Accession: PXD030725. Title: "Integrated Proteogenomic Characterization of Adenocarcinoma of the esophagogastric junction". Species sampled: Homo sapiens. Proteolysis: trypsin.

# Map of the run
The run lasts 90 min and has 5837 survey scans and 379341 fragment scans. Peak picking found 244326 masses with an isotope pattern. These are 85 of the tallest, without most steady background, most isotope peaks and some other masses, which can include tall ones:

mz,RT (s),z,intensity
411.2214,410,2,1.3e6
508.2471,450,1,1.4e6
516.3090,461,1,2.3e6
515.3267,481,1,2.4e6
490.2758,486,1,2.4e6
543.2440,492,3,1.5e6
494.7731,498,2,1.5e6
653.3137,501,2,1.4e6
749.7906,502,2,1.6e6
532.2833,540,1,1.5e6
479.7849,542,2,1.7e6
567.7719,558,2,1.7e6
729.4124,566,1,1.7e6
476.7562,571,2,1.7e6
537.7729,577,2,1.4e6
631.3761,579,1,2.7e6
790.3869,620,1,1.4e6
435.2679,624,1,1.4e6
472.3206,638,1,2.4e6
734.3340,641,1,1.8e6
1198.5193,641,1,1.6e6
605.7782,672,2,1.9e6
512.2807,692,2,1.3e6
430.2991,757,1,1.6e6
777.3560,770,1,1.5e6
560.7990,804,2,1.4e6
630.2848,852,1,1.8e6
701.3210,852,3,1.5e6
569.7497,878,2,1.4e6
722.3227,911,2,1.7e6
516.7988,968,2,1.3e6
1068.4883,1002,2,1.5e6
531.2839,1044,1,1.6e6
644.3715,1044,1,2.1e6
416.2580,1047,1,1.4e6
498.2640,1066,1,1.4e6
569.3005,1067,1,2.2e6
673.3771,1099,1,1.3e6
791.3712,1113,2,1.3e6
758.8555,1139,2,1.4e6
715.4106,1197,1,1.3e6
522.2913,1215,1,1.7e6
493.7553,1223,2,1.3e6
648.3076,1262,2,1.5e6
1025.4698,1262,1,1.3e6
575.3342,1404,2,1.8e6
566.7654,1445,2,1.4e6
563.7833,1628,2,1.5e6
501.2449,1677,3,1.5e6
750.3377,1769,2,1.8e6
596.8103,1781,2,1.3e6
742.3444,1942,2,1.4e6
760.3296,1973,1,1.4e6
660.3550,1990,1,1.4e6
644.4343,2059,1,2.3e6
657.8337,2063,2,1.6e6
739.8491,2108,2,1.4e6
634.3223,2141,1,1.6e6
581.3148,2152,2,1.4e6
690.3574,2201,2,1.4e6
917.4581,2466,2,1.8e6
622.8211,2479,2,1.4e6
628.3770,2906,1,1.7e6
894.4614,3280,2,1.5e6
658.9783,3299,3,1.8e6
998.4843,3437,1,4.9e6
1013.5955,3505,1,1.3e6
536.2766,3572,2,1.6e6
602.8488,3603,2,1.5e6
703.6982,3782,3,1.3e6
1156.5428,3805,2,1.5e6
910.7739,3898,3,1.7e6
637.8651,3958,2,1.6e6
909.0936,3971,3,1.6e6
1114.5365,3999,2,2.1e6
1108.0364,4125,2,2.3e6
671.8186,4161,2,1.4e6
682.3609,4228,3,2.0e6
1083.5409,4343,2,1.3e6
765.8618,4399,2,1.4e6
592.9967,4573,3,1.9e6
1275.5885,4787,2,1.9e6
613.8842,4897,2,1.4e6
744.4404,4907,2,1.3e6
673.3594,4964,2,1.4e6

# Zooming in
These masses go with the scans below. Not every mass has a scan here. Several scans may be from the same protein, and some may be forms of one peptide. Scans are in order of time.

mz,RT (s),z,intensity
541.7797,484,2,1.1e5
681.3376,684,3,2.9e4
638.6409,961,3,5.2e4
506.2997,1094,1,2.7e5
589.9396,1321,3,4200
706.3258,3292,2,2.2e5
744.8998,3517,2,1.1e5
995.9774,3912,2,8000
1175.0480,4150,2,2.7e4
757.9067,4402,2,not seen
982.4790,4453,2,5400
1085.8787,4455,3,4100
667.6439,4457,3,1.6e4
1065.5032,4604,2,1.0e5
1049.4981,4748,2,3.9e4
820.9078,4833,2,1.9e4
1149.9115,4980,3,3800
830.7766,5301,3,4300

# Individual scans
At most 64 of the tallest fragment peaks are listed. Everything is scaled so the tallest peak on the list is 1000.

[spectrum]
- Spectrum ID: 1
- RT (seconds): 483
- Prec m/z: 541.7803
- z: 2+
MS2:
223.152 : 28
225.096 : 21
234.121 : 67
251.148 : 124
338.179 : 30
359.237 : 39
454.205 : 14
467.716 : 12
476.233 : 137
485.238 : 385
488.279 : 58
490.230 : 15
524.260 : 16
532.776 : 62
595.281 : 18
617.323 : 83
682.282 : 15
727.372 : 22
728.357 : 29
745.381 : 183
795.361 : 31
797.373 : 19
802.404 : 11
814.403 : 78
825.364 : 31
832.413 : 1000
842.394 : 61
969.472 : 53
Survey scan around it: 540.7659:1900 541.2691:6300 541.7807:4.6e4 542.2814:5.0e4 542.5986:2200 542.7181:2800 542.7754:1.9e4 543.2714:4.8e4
Match: IHSQEEALR
P(correct): 0.99
Other contenders: none in contention
Source protein: Pyridoxal kinase (PDXK, O00764)
Peak annotations: 223.152 -> a2, 225.096 -> HS internal, 251.148 -> b2, 338.179 -> b3, 359.237 -> y3, 476.233 -> y8-18(2+), 485.238 -> y8(2+), 488.279 -> y4, 532.776 -> parent-18(2+), 595.281 -> b5, 617.323 -> y5, 727.372 -> y6-18, 728.357 -> y6-17, 745.381 -> y6, 795.361 -> b7, 814.403 -> y7-18, 832.413 -> y7, 969.472 -> y8

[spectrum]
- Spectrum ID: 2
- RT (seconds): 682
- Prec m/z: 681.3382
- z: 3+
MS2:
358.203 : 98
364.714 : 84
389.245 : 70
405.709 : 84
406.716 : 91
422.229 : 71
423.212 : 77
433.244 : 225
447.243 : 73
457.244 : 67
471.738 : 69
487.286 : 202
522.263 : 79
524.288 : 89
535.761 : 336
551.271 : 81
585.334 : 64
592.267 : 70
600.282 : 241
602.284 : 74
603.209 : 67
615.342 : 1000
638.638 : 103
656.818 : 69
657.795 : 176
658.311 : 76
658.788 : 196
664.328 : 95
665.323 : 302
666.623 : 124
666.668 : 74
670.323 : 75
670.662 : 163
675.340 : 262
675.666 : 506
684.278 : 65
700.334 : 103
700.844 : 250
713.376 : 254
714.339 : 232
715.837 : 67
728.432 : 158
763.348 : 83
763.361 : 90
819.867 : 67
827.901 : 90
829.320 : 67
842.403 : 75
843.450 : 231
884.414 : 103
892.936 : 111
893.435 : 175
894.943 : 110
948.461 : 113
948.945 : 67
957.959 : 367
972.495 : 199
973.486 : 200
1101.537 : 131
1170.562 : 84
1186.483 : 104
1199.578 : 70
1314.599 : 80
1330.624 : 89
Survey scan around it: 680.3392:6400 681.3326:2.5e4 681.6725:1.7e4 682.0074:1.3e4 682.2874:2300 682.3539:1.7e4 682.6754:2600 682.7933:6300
Match: KETKPEPMEEDLPENKK
P(correct): 0.99
Other contenders: none in contention
Source protein: Stress-induced-phosphoprotein 1 (STIP1, P31948)
Peak annotations: 364.714 -> y6(2+), 389.245 -> y3, 422.229 -> y7(2+), 487.286 -> b4, 535.761 -> b9(2+), 551.271 -> y9(2+), 600.282 -> b10(2+), 615.342 -> y5, 638.638 -> y16(3+), 656.818 -> y11-17(2+), 657.795 -> b11(2+), 665.323 -> y11(2+), 675.340 -> parent-18(3+), 675.666 -> parent-17(3+), 713.376 -> b6, 714.339 -> b12(2+), 728.432 -> y6, 842.403 -> y14(2+), 843.450 -> y7, 884.414 -> b15(2+), 892.936 -> y15(2+), 893.435 -> y15(2+) M+1, 948.461 -> b16(2+), 948.945 -> y16-17(2+), 972.495 -> y8, 1101.537 -> y9, 1199.578 -> b10, 1314.599 -> b11

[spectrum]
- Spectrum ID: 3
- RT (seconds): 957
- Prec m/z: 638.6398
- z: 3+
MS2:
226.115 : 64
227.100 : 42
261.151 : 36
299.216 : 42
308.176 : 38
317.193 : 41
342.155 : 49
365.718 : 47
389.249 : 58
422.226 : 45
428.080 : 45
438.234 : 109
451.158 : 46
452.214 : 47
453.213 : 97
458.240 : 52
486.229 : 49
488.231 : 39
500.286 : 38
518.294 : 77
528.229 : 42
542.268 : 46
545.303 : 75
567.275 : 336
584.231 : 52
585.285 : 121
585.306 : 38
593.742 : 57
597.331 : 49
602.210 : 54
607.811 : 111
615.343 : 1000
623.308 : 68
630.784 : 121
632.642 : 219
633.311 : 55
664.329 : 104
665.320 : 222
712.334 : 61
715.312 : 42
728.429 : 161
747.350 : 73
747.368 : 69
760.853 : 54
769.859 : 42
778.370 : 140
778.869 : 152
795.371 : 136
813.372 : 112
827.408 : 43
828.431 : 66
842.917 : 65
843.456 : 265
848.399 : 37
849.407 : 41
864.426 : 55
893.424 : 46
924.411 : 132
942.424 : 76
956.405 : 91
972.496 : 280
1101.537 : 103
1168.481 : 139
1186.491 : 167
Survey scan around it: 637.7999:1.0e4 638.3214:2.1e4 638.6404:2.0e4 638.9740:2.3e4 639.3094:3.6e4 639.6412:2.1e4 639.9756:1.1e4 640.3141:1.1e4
Relative to scan 2, the neutral mass is about 128.10 Da lighter. Recurring here: scan 2's y3, y5, y6, y7, y7(2+), y8, y9 and y11(2+). Moved by the same mass, divided by the ion's charge: that scan's b6 to 585.285 (b5 here), b11 to 1186.491 (b10 here), b11(2+) to 593.742 (b10(2+) here), y14(2+) to 778.370 (y13(2+) here).
Match: ETKPEPMEEDLPENKK
P(correct): 0.99
Other contenders: none in contention
Source protein: Stress-induced-phosphoprotein 1 (STIP1, P31948)
Peak annotations: 227.100 -> PE internal, 308.176 -> y5(2+), 389.249 -> y3, 422.226 -> y7(2+), 438.234 -> b4-18, 500.286 -> y4-18, 518.294 -> y4, 542.268 -> y9-18(2+), 567.275 -> b5-18, 585.285 -> b5, 593.742 -> b10(2+), 597.331 -> y5-18, 602.210 -> PMEED internal, 615.343 -> y5, 632.642 -> parent-18(3+), 664.329 -> b6-18, 665.320 -> y11(2+), 728.429 -> y6, 769.859 -> y13-17(2+), 778.370 -> y13(2+), 778.869 -> y13(2+) M+1, 795.371 -> b7-18, 813.372 -> b7, 843.456 -> y7, 924.411 -> b8-18, 942.424 -> b8, 972.496 -> y8, 1101.537 -> y9, 1168.481 -> b10-18, 1186.491 -> b10

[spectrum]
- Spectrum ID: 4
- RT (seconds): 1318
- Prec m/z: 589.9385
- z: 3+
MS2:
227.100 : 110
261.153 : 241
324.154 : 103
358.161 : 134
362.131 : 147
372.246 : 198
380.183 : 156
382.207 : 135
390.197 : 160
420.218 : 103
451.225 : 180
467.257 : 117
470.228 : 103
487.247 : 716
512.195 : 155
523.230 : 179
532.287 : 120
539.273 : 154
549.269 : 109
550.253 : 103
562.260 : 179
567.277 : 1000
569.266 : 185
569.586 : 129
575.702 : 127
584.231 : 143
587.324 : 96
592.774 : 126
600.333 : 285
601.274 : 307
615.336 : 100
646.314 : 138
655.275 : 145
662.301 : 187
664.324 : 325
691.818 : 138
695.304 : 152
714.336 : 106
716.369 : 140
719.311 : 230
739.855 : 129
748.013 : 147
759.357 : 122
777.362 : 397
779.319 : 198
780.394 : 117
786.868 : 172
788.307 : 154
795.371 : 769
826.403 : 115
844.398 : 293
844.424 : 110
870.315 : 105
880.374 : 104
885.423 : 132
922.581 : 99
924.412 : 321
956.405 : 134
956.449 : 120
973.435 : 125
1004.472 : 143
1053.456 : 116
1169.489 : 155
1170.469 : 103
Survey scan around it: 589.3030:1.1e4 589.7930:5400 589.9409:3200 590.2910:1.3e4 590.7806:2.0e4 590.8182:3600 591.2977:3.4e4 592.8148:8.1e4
Match: (pyro)-ETKPEPMEEDLPENK
P(correct): 0.70
Other contenders: none in contention
Source protein: Stress-induced-phosphoprotein 1 (STIP1, P31948), if the peptide is right
Peak annotations: 227.100 -> PE internal, 261.153 -> y2, 324.154 -> b3-17, 358.161 -> EDL internal, 390.197 -> y3, 420.218 -> b4-18, 470.228 -> y4-17, 487.247 -> y4, 549.269 -> b5-18, 550.253 -> b5-17, 567.277 -> b5, 600.333 -> y5, 601.274 -> y10(2+), 646.314 -> b6-18, 664.324 -> b6, 714.336 -> y12(2+), 777.362 -> b7-18, 795.371 -> b7, 826.403 -> y7-18, 844.398 -> y7, 924.412 -> b8, 956.405 -> y8-17, 973.435 -> y8, 1053.456 -> b9

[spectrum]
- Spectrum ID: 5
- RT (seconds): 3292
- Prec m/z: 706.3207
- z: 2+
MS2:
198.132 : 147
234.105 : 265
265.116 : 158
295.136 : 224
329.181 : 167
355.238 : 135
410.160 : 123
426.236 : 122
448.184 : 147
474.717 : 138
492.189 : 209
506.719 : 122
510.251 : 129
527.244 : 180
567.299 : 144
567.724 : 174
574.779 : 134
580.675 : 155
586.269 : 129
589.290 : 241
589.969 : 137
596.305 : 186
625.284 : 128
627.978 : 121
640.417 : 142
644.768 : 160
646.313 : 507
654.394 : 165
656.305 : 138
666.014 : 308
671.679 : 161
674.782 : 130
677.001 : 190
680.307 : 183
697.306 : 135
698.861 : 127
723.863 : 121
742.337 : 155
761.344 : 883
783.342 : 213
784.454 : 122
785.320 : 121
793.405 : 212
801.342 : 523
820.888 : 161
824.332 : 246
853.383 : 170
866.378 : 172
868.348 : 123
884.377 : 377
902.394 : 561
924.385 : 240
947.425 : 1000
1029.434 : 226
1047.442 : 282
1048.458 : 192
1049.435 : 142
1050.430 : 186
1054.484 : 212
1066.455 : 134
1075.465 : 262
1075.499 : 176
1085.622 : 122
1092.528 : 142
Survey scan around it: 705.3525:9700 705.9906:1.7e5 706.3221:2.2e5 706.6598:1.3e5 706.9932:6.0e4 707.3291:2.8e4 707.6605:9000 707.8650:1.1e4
Match: ELDPTNMTYITN
P(correct): 0.70
Other contenders: none in contention
Source protein: Stress-induced-phosphoprotein 1 (STIP1, P31948), if the peptide is right
Peak annotations: 234.105 -> y2, 329.181 -> y3-18, 448.184 -> TNMT internal, 510.251 -> y4, 697.306 -> parent-18(2+), 742.337 -> y6, 783.342 -> b7-18, 801.342 -> b7, 884.377 -> b8-18, 902.394 -> b8, 1047.442 -> b9-18, 1054.484 -> y9

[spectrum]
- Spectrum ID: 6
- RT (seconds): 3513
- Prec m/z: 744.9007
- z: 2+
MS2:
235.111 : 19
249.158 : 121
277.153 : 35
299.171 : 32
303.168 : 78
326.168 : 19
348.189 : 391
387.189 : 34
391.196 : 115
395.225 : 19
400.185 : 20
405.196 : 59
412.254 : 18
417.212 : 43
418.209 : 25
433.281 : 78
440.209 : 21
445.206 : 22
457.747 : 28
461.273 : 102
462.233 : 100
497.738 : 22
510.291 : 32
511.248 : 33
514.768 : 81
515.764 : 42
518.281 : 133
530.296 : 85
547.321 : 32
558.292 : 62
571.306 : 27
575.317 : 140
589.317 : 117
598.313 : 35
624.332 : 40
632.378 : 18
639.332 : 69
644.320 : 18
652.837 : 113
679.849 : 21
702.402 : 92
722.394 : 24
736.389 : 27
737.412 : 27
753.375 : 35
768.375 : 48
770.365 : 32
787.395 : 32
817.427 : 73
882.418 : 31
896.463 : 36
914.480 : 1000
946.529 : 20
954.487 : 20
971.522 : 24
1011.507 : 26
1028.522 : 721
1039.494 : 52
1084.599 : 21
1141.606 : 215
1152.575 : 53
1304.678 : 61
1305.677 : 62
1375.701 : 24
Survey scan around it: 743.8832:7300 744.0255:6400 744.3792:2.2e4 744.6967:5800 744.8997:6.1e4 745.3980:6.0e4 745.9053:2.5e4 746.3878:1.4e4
Match: LAYINPDLALEEK
P(correct): 0.99
Other contenders: none in contention
Source protein: Stress-induced-phosphoprotein 1 (STIP1, P31948)
Peak annotations: 249.158 -> YI-28 internal, 277.153 -> YI internal, 326.168 -> PDL internal, 348.189 -> b3, 387.189 -> y3-18, 391.196 -> YIN internal, 405.196 -> y3, 433.281 -> a4, 440.209 -> INPD internal, 457.747 -> y8(2+), 461.273 -> b4, 462.233 -> AYIN internal, 510.291 -> PDLAL internal, 514.768 -> y9(2+), 518.281 -> y4, 547.321 -> a5, 558.292 -> b5-17, 571.306 -> y10(2+), 575.317 -> b5, 589.317 -> y5, 639.332 -> PDLALE internal, 644.320 -> y11-17(2+), 652.837 -> y11(2+), 679.849 -> y12-17(2+), 702.402 -> y6, 736.389 -> parent-17(2+), 770.365 -> b7-17, 787.395 -> b7, 817.427 -> y7, 896.463 -> y8-18, 914.480 -> y8, 954.487 -> b9-17, 971.522 -> b9, 1028.522 -> y9, 1084.599 -> b10, 1141.606 -> y10, 1304.678 -> y11, 1305.677 -> y11 M+1, 1375.701 -> y12

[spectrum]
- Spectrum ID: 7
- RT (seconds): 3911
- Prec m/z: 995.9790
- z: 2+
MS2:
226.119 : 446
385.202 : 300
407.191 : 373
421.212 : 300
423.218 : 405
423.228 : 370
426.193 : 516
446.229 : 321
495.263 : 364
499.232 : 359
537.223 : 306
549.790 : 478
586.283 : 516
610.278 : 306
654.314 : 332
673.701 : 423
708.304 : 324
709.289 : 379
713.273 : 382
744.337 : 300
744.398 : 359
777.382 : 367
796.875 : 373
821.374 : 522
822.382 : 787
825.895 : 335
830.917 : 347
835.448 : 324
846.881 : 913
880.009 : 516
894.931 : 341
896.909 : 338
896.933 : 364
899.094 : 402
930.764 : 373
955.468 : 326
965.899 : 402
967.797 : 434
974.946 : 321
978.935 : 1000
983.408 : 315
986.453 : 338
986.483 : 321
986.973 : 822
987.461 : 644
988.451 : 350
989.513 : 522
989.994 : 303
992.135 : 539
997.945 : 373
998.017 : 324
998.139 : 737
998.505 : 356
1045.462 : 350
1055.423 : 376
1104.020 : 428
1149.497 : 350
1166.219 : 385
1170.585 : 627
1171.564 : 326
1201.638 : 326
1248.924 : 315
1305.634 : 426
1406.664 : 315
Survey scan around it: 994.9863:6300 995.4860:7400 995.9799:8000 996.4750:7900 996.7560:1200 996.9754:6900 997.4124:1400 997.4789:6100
Match: PTNMTYITNQAAVYFEK
P(correct): 0.45
Other contenders: none in contention
Source protein: Stress-induced-phosphoprotein 1 (STIP1, P31948), if the peptide is right
Peak annotations: 423.228 -> y3, 586.283 -> y4, 708.304 -> b6, 821.374 -> b7, 830.917 -> y14-18(2+), 896.933 -> y15(2+), 986.973 -> parent-18(2+), 987.461 -> parent-17(2+), 1170.585 -> y10

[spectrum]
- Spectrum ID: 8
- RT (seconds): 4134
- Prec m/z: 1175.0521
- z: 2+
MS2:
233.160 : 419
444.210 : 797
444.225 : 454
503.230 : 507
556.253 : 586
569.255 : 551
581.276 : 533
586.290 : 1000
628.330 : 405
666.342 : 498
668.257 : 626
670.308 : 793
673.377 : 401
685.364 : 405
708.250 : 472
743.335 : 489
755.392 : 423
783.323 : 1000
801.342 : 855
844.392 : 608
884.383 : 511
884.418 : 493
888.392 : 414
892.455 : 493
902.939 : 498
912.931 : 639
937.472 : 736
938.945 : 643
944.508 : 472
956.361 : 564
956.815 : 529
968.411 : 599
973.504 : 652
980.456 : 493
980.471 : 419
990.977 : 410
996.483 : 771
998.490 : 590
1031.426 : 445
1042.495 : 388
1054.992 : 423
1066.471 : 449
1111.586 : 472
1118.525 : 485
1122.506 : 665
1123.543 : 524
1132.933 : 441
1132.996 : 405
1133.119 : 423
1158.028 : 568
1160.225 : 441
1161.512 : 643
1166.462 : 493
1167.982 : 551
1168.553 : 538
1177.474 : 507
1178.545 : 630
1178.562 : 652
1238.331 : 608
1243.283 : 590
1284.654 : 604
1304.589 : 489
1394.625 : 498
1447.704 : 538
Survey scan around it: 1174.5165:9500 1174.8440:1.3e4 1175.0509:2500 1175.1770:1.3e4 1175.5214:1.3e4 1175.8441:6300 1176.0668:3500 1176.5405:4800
Match: ELDPTNMTYITN(deam)QAAVYFEK
P(correct): 0.65
Other contenders: ELDPTNMTYITNQ(deam)AAVYFEK (0.25)
Too few site-determining ions to place the modification firmly.
Source protein: Stress-induced-phosphoprotein 1 (STIP1, P31948)
Peak annotations for the first candidate: 569.255 -> y4-17, 586.290 -> y4, 670.308 -> b6, 685.364 -> y5, 801.342 -> b7, 884.383 -> b8-18, 937.472 -> y8-18, 938.945 -> y16-18(2+), 996.483 -> y17(2+), 1161.512 -> b10-17, 1178.545 -> b10, 1284.654 -> y11, 1394.625 -> b12, 1447.704 -> y12

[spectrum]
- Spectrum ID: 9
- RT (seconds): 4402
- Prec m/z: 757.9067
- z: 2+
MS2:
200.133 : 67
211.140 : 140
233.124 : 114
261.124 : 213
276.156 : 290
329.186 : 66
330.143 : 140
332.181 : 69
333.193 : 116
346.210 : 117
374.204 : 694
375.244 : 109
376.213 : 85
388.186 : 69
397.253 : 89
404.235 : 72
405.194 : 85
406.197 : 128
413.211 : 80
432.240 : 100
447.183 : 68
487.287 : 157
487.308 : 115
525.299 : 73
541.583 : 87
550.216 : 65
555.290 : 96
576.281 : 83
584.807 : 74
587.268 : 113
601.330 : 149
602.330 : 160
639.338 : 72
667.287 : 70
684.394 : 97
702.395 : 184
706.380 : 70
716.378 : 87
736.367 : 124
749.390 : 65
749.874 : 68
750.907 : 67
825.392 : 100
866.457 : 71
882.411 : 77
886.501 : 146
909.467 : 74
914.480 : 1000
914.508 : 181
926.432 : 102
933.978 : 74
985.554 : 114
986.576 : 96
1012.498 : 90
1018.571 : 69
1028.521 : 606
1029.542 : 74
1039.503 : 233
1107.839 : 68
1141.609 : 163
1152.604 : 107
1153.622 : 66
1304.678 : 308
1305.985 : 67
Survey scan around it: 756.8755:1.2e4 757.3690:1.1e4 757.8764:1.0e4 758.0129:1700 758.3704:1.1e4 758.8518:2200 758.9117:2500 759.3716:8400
Against scan 6, this peptide measures about 26.01 Da heavier. Shared peaks include scan 6's y3, y6, y8, y9, y10 and y11. Moved by the same mass: scan 6's b3 to 374.204, b4 to 487.287, b5 to 601.330.
Match: (+26)-LAYINPDLALEEK
P(correct): 0.85
Other contenders: none in contention
Source protein: Stress-induced-phosphoprotein 1 (STIP1, P31948)
Peak annotations: 211.140 -> b2, 276.156 -> y2, 346.210 -> a3, 374.204 -> b3, 405.194 -> y3, 487.287 -> b4, 601.330 -> b5, 684.394 -> y6-18, 702.395 -> y6, 749.390 -> parent-17(2+), 909.467 -> b8-17, 914.480 -> y8, 1028.521 -> y9, 1141.609 -> y10, 1304.678 -> y11

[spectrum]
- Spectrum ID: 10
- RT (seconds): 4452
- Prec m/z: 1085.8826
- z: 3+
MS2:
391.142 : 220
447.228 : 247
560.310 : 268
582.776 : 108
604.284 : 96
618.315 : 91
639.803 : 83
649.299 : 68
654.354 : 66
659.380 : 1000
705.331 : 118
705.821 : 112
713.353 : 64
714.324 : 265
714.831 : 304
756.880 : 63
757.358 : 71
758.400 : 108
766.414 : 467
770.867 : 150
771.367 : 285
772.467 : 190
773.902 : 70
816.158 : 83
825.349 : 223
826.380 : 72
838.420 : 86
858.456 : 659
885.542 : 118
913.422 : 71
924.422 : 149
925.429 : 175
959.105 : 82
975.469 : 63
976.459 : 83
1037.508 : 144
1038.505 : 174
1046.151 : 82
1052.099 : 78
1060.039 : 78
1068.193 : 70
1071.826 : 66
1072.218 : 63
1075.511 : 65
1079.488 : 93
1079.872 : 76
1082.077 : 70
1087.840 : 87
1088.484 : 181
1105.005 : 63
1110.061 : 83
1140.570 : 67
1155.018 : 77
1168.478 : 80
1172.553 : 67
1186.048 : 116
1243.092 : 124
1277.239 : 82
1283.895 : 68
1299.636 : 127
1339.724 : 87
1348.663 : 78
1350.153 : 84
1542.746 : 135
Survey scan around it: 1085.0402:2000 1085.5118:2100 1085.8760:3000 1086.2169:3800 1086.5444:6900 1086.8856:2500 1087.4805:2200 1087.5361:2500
Match: HSMGPDTVVITSSDLPSPQGSNYLIVLGSQR
P(correct): 0.90
Other contenders: none in contention
Source protein: Pyridoxal kinase (PDXK, O00764)
Peak annotations: 447.228 -> y4, 560.310 -> y5, 604.284 -> b12-18(2+), 659.380 -> y6, 705.331 -> b14-18(2+), 714.324 -> b14(2+), 714.831 -> b14(2+) M+1, 766.414 -> y14(2+), 770.867 -> b15(2+), 772.467 -> y7, 825.349 -> b8, 858.456 -> y16(2+), 885.542 -> y8, 924.422 -> b9, 925.429 -> b9 M+1, 975.469 -> b19(2+), 1037.508 -> b10, 1038.505 -> b10 M+1, 1079.872 -> parent-18(3+), 1110.061 -> y21(2+), 1186.048 -> b23(2+), 1348.663 -> b26(2+)

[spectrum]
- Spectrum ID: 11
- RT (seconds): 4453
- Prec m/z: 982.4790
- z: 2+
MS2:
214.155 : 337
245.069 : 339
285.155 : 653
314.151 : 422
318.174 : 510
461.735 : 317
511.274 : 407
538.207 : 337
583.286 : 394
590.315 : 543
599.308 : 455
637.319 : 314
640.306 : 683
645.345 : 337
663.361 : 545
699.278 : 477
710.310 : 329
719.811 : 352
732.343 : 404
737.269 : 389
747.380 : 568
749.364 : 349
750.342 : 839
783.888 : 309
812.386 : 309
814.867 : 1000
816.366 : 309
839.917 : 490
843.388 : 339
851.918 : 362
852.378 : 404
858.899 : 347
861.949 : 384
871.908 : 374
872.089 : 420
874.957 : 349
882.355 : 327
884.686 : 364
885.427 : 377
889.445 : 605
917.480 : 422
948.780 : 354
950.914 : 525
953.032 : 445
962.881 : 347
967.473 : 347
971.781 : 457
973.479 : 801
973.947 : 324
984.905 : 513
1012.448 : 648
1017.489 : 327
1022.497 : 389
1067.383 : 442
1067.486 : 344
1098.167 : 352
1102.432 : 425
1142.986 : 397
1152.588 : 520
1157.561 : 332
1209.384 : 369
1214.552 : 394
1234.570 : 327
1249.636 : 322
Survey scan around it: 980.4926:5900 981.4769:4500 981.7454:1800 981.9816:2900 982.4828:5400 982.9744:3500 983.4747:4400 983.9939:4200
Match: none found

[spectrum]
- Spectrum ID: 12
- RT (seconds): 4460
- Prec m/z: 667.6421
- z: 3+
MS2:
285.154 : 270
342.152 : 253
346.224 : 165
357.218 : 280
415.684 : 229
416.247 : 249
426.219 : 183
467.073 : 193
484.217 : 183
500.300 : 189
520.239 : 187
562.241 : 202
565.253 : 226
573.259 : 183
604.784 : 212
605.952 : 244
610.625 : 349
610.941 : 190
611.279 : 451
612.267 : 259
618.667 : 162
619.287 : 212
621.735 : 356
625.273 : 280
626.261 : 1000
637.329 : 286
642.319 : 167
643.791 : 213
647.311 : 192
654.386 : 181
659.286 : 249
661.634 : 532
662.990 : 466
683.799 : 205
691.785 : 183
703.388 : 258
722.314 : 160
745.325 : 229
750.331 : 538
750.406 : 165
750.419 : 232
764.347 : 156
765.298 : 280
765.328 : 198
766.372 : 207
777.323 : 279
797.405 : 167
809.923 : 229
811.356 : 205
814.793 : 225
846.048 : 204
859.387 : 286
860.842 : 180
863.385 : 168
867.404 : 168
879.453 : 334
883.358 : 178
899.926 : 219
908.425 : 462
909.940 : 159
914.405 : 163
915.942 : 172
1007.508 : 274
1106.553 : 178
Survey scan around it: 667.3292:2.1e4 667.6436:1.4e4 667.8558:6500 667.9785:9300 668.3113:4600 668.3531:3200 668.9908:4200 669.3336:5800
Match: GQVLNSDELQELYEGLR and a calcium ion in place of two protons (+37.947 Da), position not fixed by the fragments
P(correct): 0.40
Other contenders: none in contention
Source protein: Pyridoxal kinase (PDXK, O00764), if the peptide is right
Peak annotations: 285.154 -> b3, 605.952 -> y15(3+), 637.329 -> y5, 661.634 -> parent-18(3+), 745.325 -> y12(2+), 750.419 -> y6, 879.453 -> y7, 908.425 -> y15(2+), 1007.508 -> y8

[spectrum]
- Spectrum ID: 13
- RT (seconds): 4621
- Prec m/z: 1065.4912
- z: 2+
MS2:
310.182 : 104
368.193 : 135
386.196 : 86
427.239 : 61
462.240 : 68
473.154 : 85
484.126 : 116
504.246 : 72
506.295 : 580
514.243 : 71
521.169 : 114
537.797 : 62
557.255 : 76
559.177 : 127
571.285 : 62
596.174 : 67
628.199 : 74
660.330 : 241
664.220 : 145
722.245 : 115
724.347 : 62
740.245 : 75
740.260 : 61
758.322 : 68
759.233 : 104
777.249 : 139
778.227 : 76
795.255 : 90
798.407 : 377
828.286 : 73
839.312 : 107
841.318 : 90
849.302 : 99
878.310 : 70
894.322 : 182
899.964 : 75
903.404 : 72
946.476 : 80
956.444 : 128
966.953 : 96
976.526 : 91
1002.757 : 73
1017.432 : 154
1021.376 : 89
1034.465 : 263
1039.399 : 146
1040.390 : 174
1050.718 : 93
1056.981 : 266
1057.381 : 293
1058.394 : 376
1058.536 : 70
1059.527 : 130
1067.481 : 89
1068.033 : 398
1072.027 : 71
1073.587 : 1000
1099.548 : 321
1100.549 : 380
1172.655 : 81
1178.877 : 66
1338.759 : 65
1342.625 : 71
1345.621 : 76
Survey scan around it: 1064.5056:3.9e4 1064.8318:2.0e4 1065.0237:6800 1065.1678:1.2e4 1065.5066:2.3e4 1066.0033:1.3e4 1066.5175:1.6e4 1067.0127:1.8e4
Match: W(diox)DGEGSMYVPEDLLPVYK
P(correct): 0.40
Other contenders: none in contention
Source protein: Pyridoxal kinase (PDXK, O00764), if the peptide is right
Peak annotations: 310.182 -> y2, 506.295 -> y4, 559.177 -> b5-18, 664.220 -> b6, 777.249 -> b7-18, 795.255 -> b7, 956.444 -> y17(2+), 976.526 -> y8, 1039.399 -> b9-18, 1056.981 -> parent-17(2+), 1057.381 -> b9, 1073.587 -> y9, 1172.655 -> y10

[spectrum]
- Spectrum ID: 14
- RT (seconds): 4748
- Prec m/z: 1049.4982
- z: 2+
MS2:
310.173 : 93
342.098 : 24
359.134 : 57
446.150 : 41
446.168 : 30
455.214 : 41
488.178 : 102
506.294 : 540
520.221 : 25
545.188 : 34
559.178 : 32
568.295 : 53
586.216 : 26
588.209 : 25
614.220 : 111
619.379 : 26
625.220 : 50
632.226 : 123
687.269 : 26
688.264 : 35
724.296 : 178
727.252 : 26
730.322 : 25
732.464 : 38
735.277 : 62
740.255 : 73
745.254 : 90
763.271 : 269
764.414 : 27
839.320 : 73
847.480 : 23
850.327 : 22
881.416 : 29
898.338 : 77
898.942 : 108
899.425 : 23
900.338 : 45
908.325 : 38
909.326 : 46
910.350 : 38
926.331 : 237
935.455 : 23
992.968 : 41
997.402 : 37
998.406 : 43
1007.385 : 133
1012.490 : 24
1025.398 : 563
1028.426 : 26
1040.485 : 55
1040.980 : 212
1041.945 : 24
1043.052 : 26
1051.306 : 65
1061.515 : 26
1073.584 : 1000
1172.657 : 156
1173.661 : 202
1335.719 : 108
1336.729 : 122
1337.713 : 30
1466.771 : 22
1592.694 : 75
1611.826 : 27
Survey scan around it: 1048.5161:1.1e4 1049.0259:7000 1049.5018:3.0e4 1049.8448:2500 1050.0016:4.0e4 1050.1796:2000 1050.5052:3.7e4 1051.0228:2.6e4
Match: WDGEGSMYVPEDLLPVYK
P(correct): 0.98
Other contenders: none in contention
Source protein: Pyridoxal kinase (PDXK, O00764)
Peak annotations: 310.173 -> y2, 359.134 -> b3, 455.214 -> PEDL internal, 488.178 -> b4, 506.294 -> y4, 545.188 -> b5, 568.295 -> PEDLL internal, 614.220 -> b6-18, 619.379 -> y5, 632.226 -> b6, 732.464 -> y6, 735.277 -> a7, 745.254 -> b7-18, 763.271 -> b7, 847.480 -> y7, 898.338 -> a8, 898.942 -> y16(2+), 908.325 -> b8-18, 926.331 -> b8, 997.402 -> a9, 998.406 -> a9 M+1, 1007.385 -> b9-18, 1025.398 -> b9, 1040.485 -> parent-18(2+), 1040.980 -> parent-17(2+), 1073.584 -> y9, 1172.657 -> y10, 1173.661 -> y10 M+1, 1335.719 -> y11, 1336.729 -> y11 M+1, 1466.771 -> y12, 1592.694 -> b14

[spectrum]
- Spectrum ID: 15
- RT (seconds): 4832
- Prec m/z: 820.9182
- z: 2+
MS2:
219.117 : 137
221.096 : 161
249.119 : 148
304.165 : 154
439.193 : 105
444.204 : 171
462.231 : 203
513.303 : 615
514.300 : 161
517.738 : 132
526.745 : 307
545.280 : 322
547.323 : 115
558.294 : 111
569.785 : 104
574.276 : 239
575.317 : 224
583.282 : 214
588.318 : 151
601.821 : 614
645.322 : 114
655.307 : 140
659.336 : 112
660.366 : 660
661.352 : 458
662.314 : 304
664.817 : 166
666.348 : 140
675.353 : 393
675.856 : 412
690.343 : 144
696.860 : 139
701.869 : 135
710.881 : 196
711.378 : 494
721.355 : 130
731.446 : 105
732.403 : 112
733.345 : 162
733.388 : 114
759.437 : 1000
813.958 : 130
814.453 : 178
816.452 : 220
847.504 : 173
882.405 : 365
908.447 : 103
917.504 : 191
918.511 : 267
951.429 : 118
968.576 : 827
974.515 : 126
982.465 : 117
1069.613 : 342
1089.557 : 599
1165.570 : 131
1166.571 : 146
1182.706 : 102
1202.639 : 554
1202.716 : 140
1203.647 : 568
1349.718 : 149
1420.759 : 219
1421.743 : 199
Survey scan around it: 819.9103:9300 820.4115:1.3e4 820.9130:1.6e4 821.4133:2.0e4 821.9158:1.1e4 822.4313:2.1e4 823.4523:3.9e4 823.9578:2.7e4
Match: KVDAVFVGTGDLFAAM
P(correct): 0.99
Other contenders: none in contention
Source protein: Pyridoxal kinase (PDXK, O00764)
Peak annotations: 221.096 -> y2, 304.165 -> FVG internal, 439.193 -> y4, 513.303 -> b5, 545.280 -> b11(2+), 601.821 -> b12(2+), 660.366 -> b6, 666.348 -> b13-18(2+), 675.353 -> b13(2+), 675.856 -> b13(2+) M+1, 701.869 -> b14-18(2+), 710.881 -> b14(2+), 731.446 -> a7, 759.437 -> b7, 816.452 -> b8, 882.405 -> y9, 917.504 -> b9, 974.515 -> b10, 1089.557 -> b11, 1202.639 -> b12, 1203.647 -> b12 M+1, 1349.718 -> b13, 1420.759 -> b14

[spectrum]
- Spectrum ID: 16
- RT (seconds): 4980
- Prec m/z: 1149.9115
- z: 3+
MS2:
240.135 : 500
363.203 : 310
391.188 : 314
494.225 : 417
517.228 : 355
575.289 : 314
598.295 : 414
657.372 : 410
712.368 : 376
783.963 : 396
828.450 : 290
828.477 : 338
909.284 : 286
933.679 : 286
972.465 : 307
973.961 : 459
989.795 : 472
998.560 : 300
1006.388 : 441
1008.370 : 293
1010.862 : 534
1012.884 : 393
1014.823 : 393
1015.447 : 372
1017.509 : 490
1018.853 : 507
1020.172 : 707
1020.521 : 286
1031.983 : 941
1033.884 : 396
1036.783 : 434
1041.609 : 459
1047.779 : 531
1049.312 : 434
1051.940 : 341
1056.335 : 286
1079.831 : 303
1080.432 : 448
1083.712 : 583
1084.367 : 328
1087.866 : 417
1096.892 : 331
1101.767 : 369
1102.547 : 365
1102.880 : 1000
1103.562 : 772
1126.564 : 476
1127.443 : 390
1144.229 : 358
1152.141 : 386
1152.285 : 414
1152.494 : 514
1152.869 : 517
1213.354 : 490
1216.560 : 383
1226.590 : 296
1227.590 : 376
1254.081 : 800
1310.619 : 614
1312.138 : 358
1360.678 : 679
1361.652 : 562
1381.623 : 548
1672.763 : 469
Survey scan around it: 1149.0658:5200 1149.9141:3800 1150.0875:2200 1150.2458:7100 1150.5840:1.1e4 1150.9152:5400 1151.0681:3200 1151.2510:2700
Match: AATFPLQVLGFEIDAVNSVQFSNHTGYAHWK
P(correct): 0.60
Other contenders: none in contention
Source protein: Pyridoxal kinase (PDXK, O00764), if the peptide is right
Peak annotations: 712.368 -> b7-17, 828.450 -> b8, 998.560 -> b10, 1102.547 -> y29(3+), 1102.880 -> y29(3+) M+1, 1144.229 -> parent-17(3+), 1216.560 -> y21-18(2+), 1254.081 -> y22(2+), 1310.619 -> y23(2+)

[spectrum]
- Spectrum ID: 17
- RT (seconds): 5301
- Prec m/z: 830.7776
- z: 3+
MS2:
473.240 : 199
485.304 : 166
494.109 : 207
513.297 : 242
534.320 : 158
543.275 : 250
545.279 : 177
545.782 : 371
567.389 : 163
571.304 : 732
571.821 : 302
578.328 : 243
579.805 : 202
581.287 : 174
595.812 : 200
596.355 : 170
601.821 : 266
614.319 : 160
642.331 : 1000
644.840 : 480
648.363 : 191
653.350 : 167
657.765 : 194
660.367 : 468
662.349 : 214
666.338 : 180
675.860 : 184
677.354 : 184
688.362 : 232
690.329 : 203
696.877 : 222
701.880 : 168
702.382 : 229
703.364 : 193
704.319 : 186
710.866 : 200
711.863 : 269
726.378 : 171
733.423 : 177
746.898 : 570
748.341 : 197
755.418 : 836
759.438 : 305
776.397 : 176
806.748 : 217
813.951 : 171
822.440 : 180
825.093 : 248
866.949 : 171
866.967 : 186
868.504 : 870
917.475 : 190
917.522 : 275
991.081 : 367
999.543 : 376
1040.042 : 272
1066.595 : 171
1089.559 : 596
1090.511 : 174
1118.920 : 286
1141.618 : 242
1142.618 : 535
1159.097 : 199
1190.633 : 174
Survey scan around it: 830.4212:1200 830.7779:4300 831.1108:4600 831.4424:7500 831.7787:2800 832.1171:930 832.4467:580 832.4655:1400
Against scan 15, the neutral mass is about 849.49 Da heavier. The peaks in common include scan 15's b5, b6, b7, b9, b11, b11(2+), b12(2+) and b14(2+).
Match: KVDAVFVGTGDLFAAMLLAWTHK
P(correct): 0.99
Other contenders: none in contention
Source protein: Pyridoxal kinase (PDXK, O00764)
Peak annotations: 485.304 -> a5, 513.297 -> b5, 545.279 -> b11(2+), 571.304 -> y4, 601.821 -> b12(2+), 642.331 -> y5, 644.840 -> y11(2+), 660.367 -> b6, 701.880 -> b14-18(2+), 702.382 -> b14-18(2+) M+1, 710.866 -> b14(2+), 755.418 -> y6, 759.438 -> b7, 825.093 -> parent-17(3+), 868.504 -> y7, 917.522 -> b9, 999.543 -> y8, 1089.559 -> b11, 1141.618 -> y10

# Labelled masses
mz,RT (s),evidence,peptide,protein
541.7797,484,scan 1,IHSQEEALR,PDXK
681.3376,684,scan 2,KETKPEPMEEDLPENKK,STIP1
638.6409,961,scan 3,ETKPEPMEEDLPENKK,STIP1
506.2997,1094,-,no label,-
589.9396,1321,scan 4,(pyro)-ETKPEPMEEDLPENK (uncertain),"STIP1, if the peptide is right"
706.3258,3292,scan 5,ELDPTNMTYITN (uncertain),"STIP1, if the peptide is right"
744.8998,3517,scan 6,LAYINPDLALEEK,STIP1
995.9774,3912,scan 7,PTNMTYITNQAAVYFEK (only a guess),"STIP1, if the peptide is right"
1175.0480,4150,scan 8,ELDPTNMTYITN(deam)QAAVYFEK (site uncertain),STIP1
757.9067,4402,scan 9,(+26)-LAYINPDLALEEK,STIP1
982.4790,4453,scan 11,no label,-
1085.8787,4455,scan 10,HSMGPDTVVITSSDLPSPQGSNYLIVLGSQR,PDXK
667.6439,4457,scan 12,"GQVLNSDELQELYEGLR plus a calcium ion in place of two protons (+37.947 Da), site not determined (only a guess)","PDXK, if the peptide is right"
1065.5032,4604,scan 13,W(diox)DGEGSMYVPEDLLPVYK (only a guess),"PDXK, if the peptide is right"
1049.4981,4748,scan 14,WDGEGSMYVPEDLLPVYK,PDXK
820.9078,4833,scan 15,KVDAVFVGTGDLFAAM,PDXK
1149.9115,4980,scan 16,AATFPLQVLGFEIDAVNSVQFSNHTGYAHWK (uncertain),"PDXK, if the peptide is right"
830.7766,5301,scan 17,KVDAVFVGTGDLFAAMLLAWTHK,PDXK

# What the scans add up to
- Scans 1, 10, 14, 15 and 17: 5 peptides of Pyridoxal kinase (PDXK, O00764). These scans cover residues 120-137, 162-170, 176-206 and 225-247 of its 312 residues. Scans 12, 13 and 16 may belong here too.
- Scans 2, 3, 6, 8 and 9: 4 peptides of Stress-induced-phosphoprotein 1 (STIP1, P31948). These scans cover residues 207-223, 253-272 and 352-364 of its 543 residues. Scans 4, 5 and 7 may belong here too.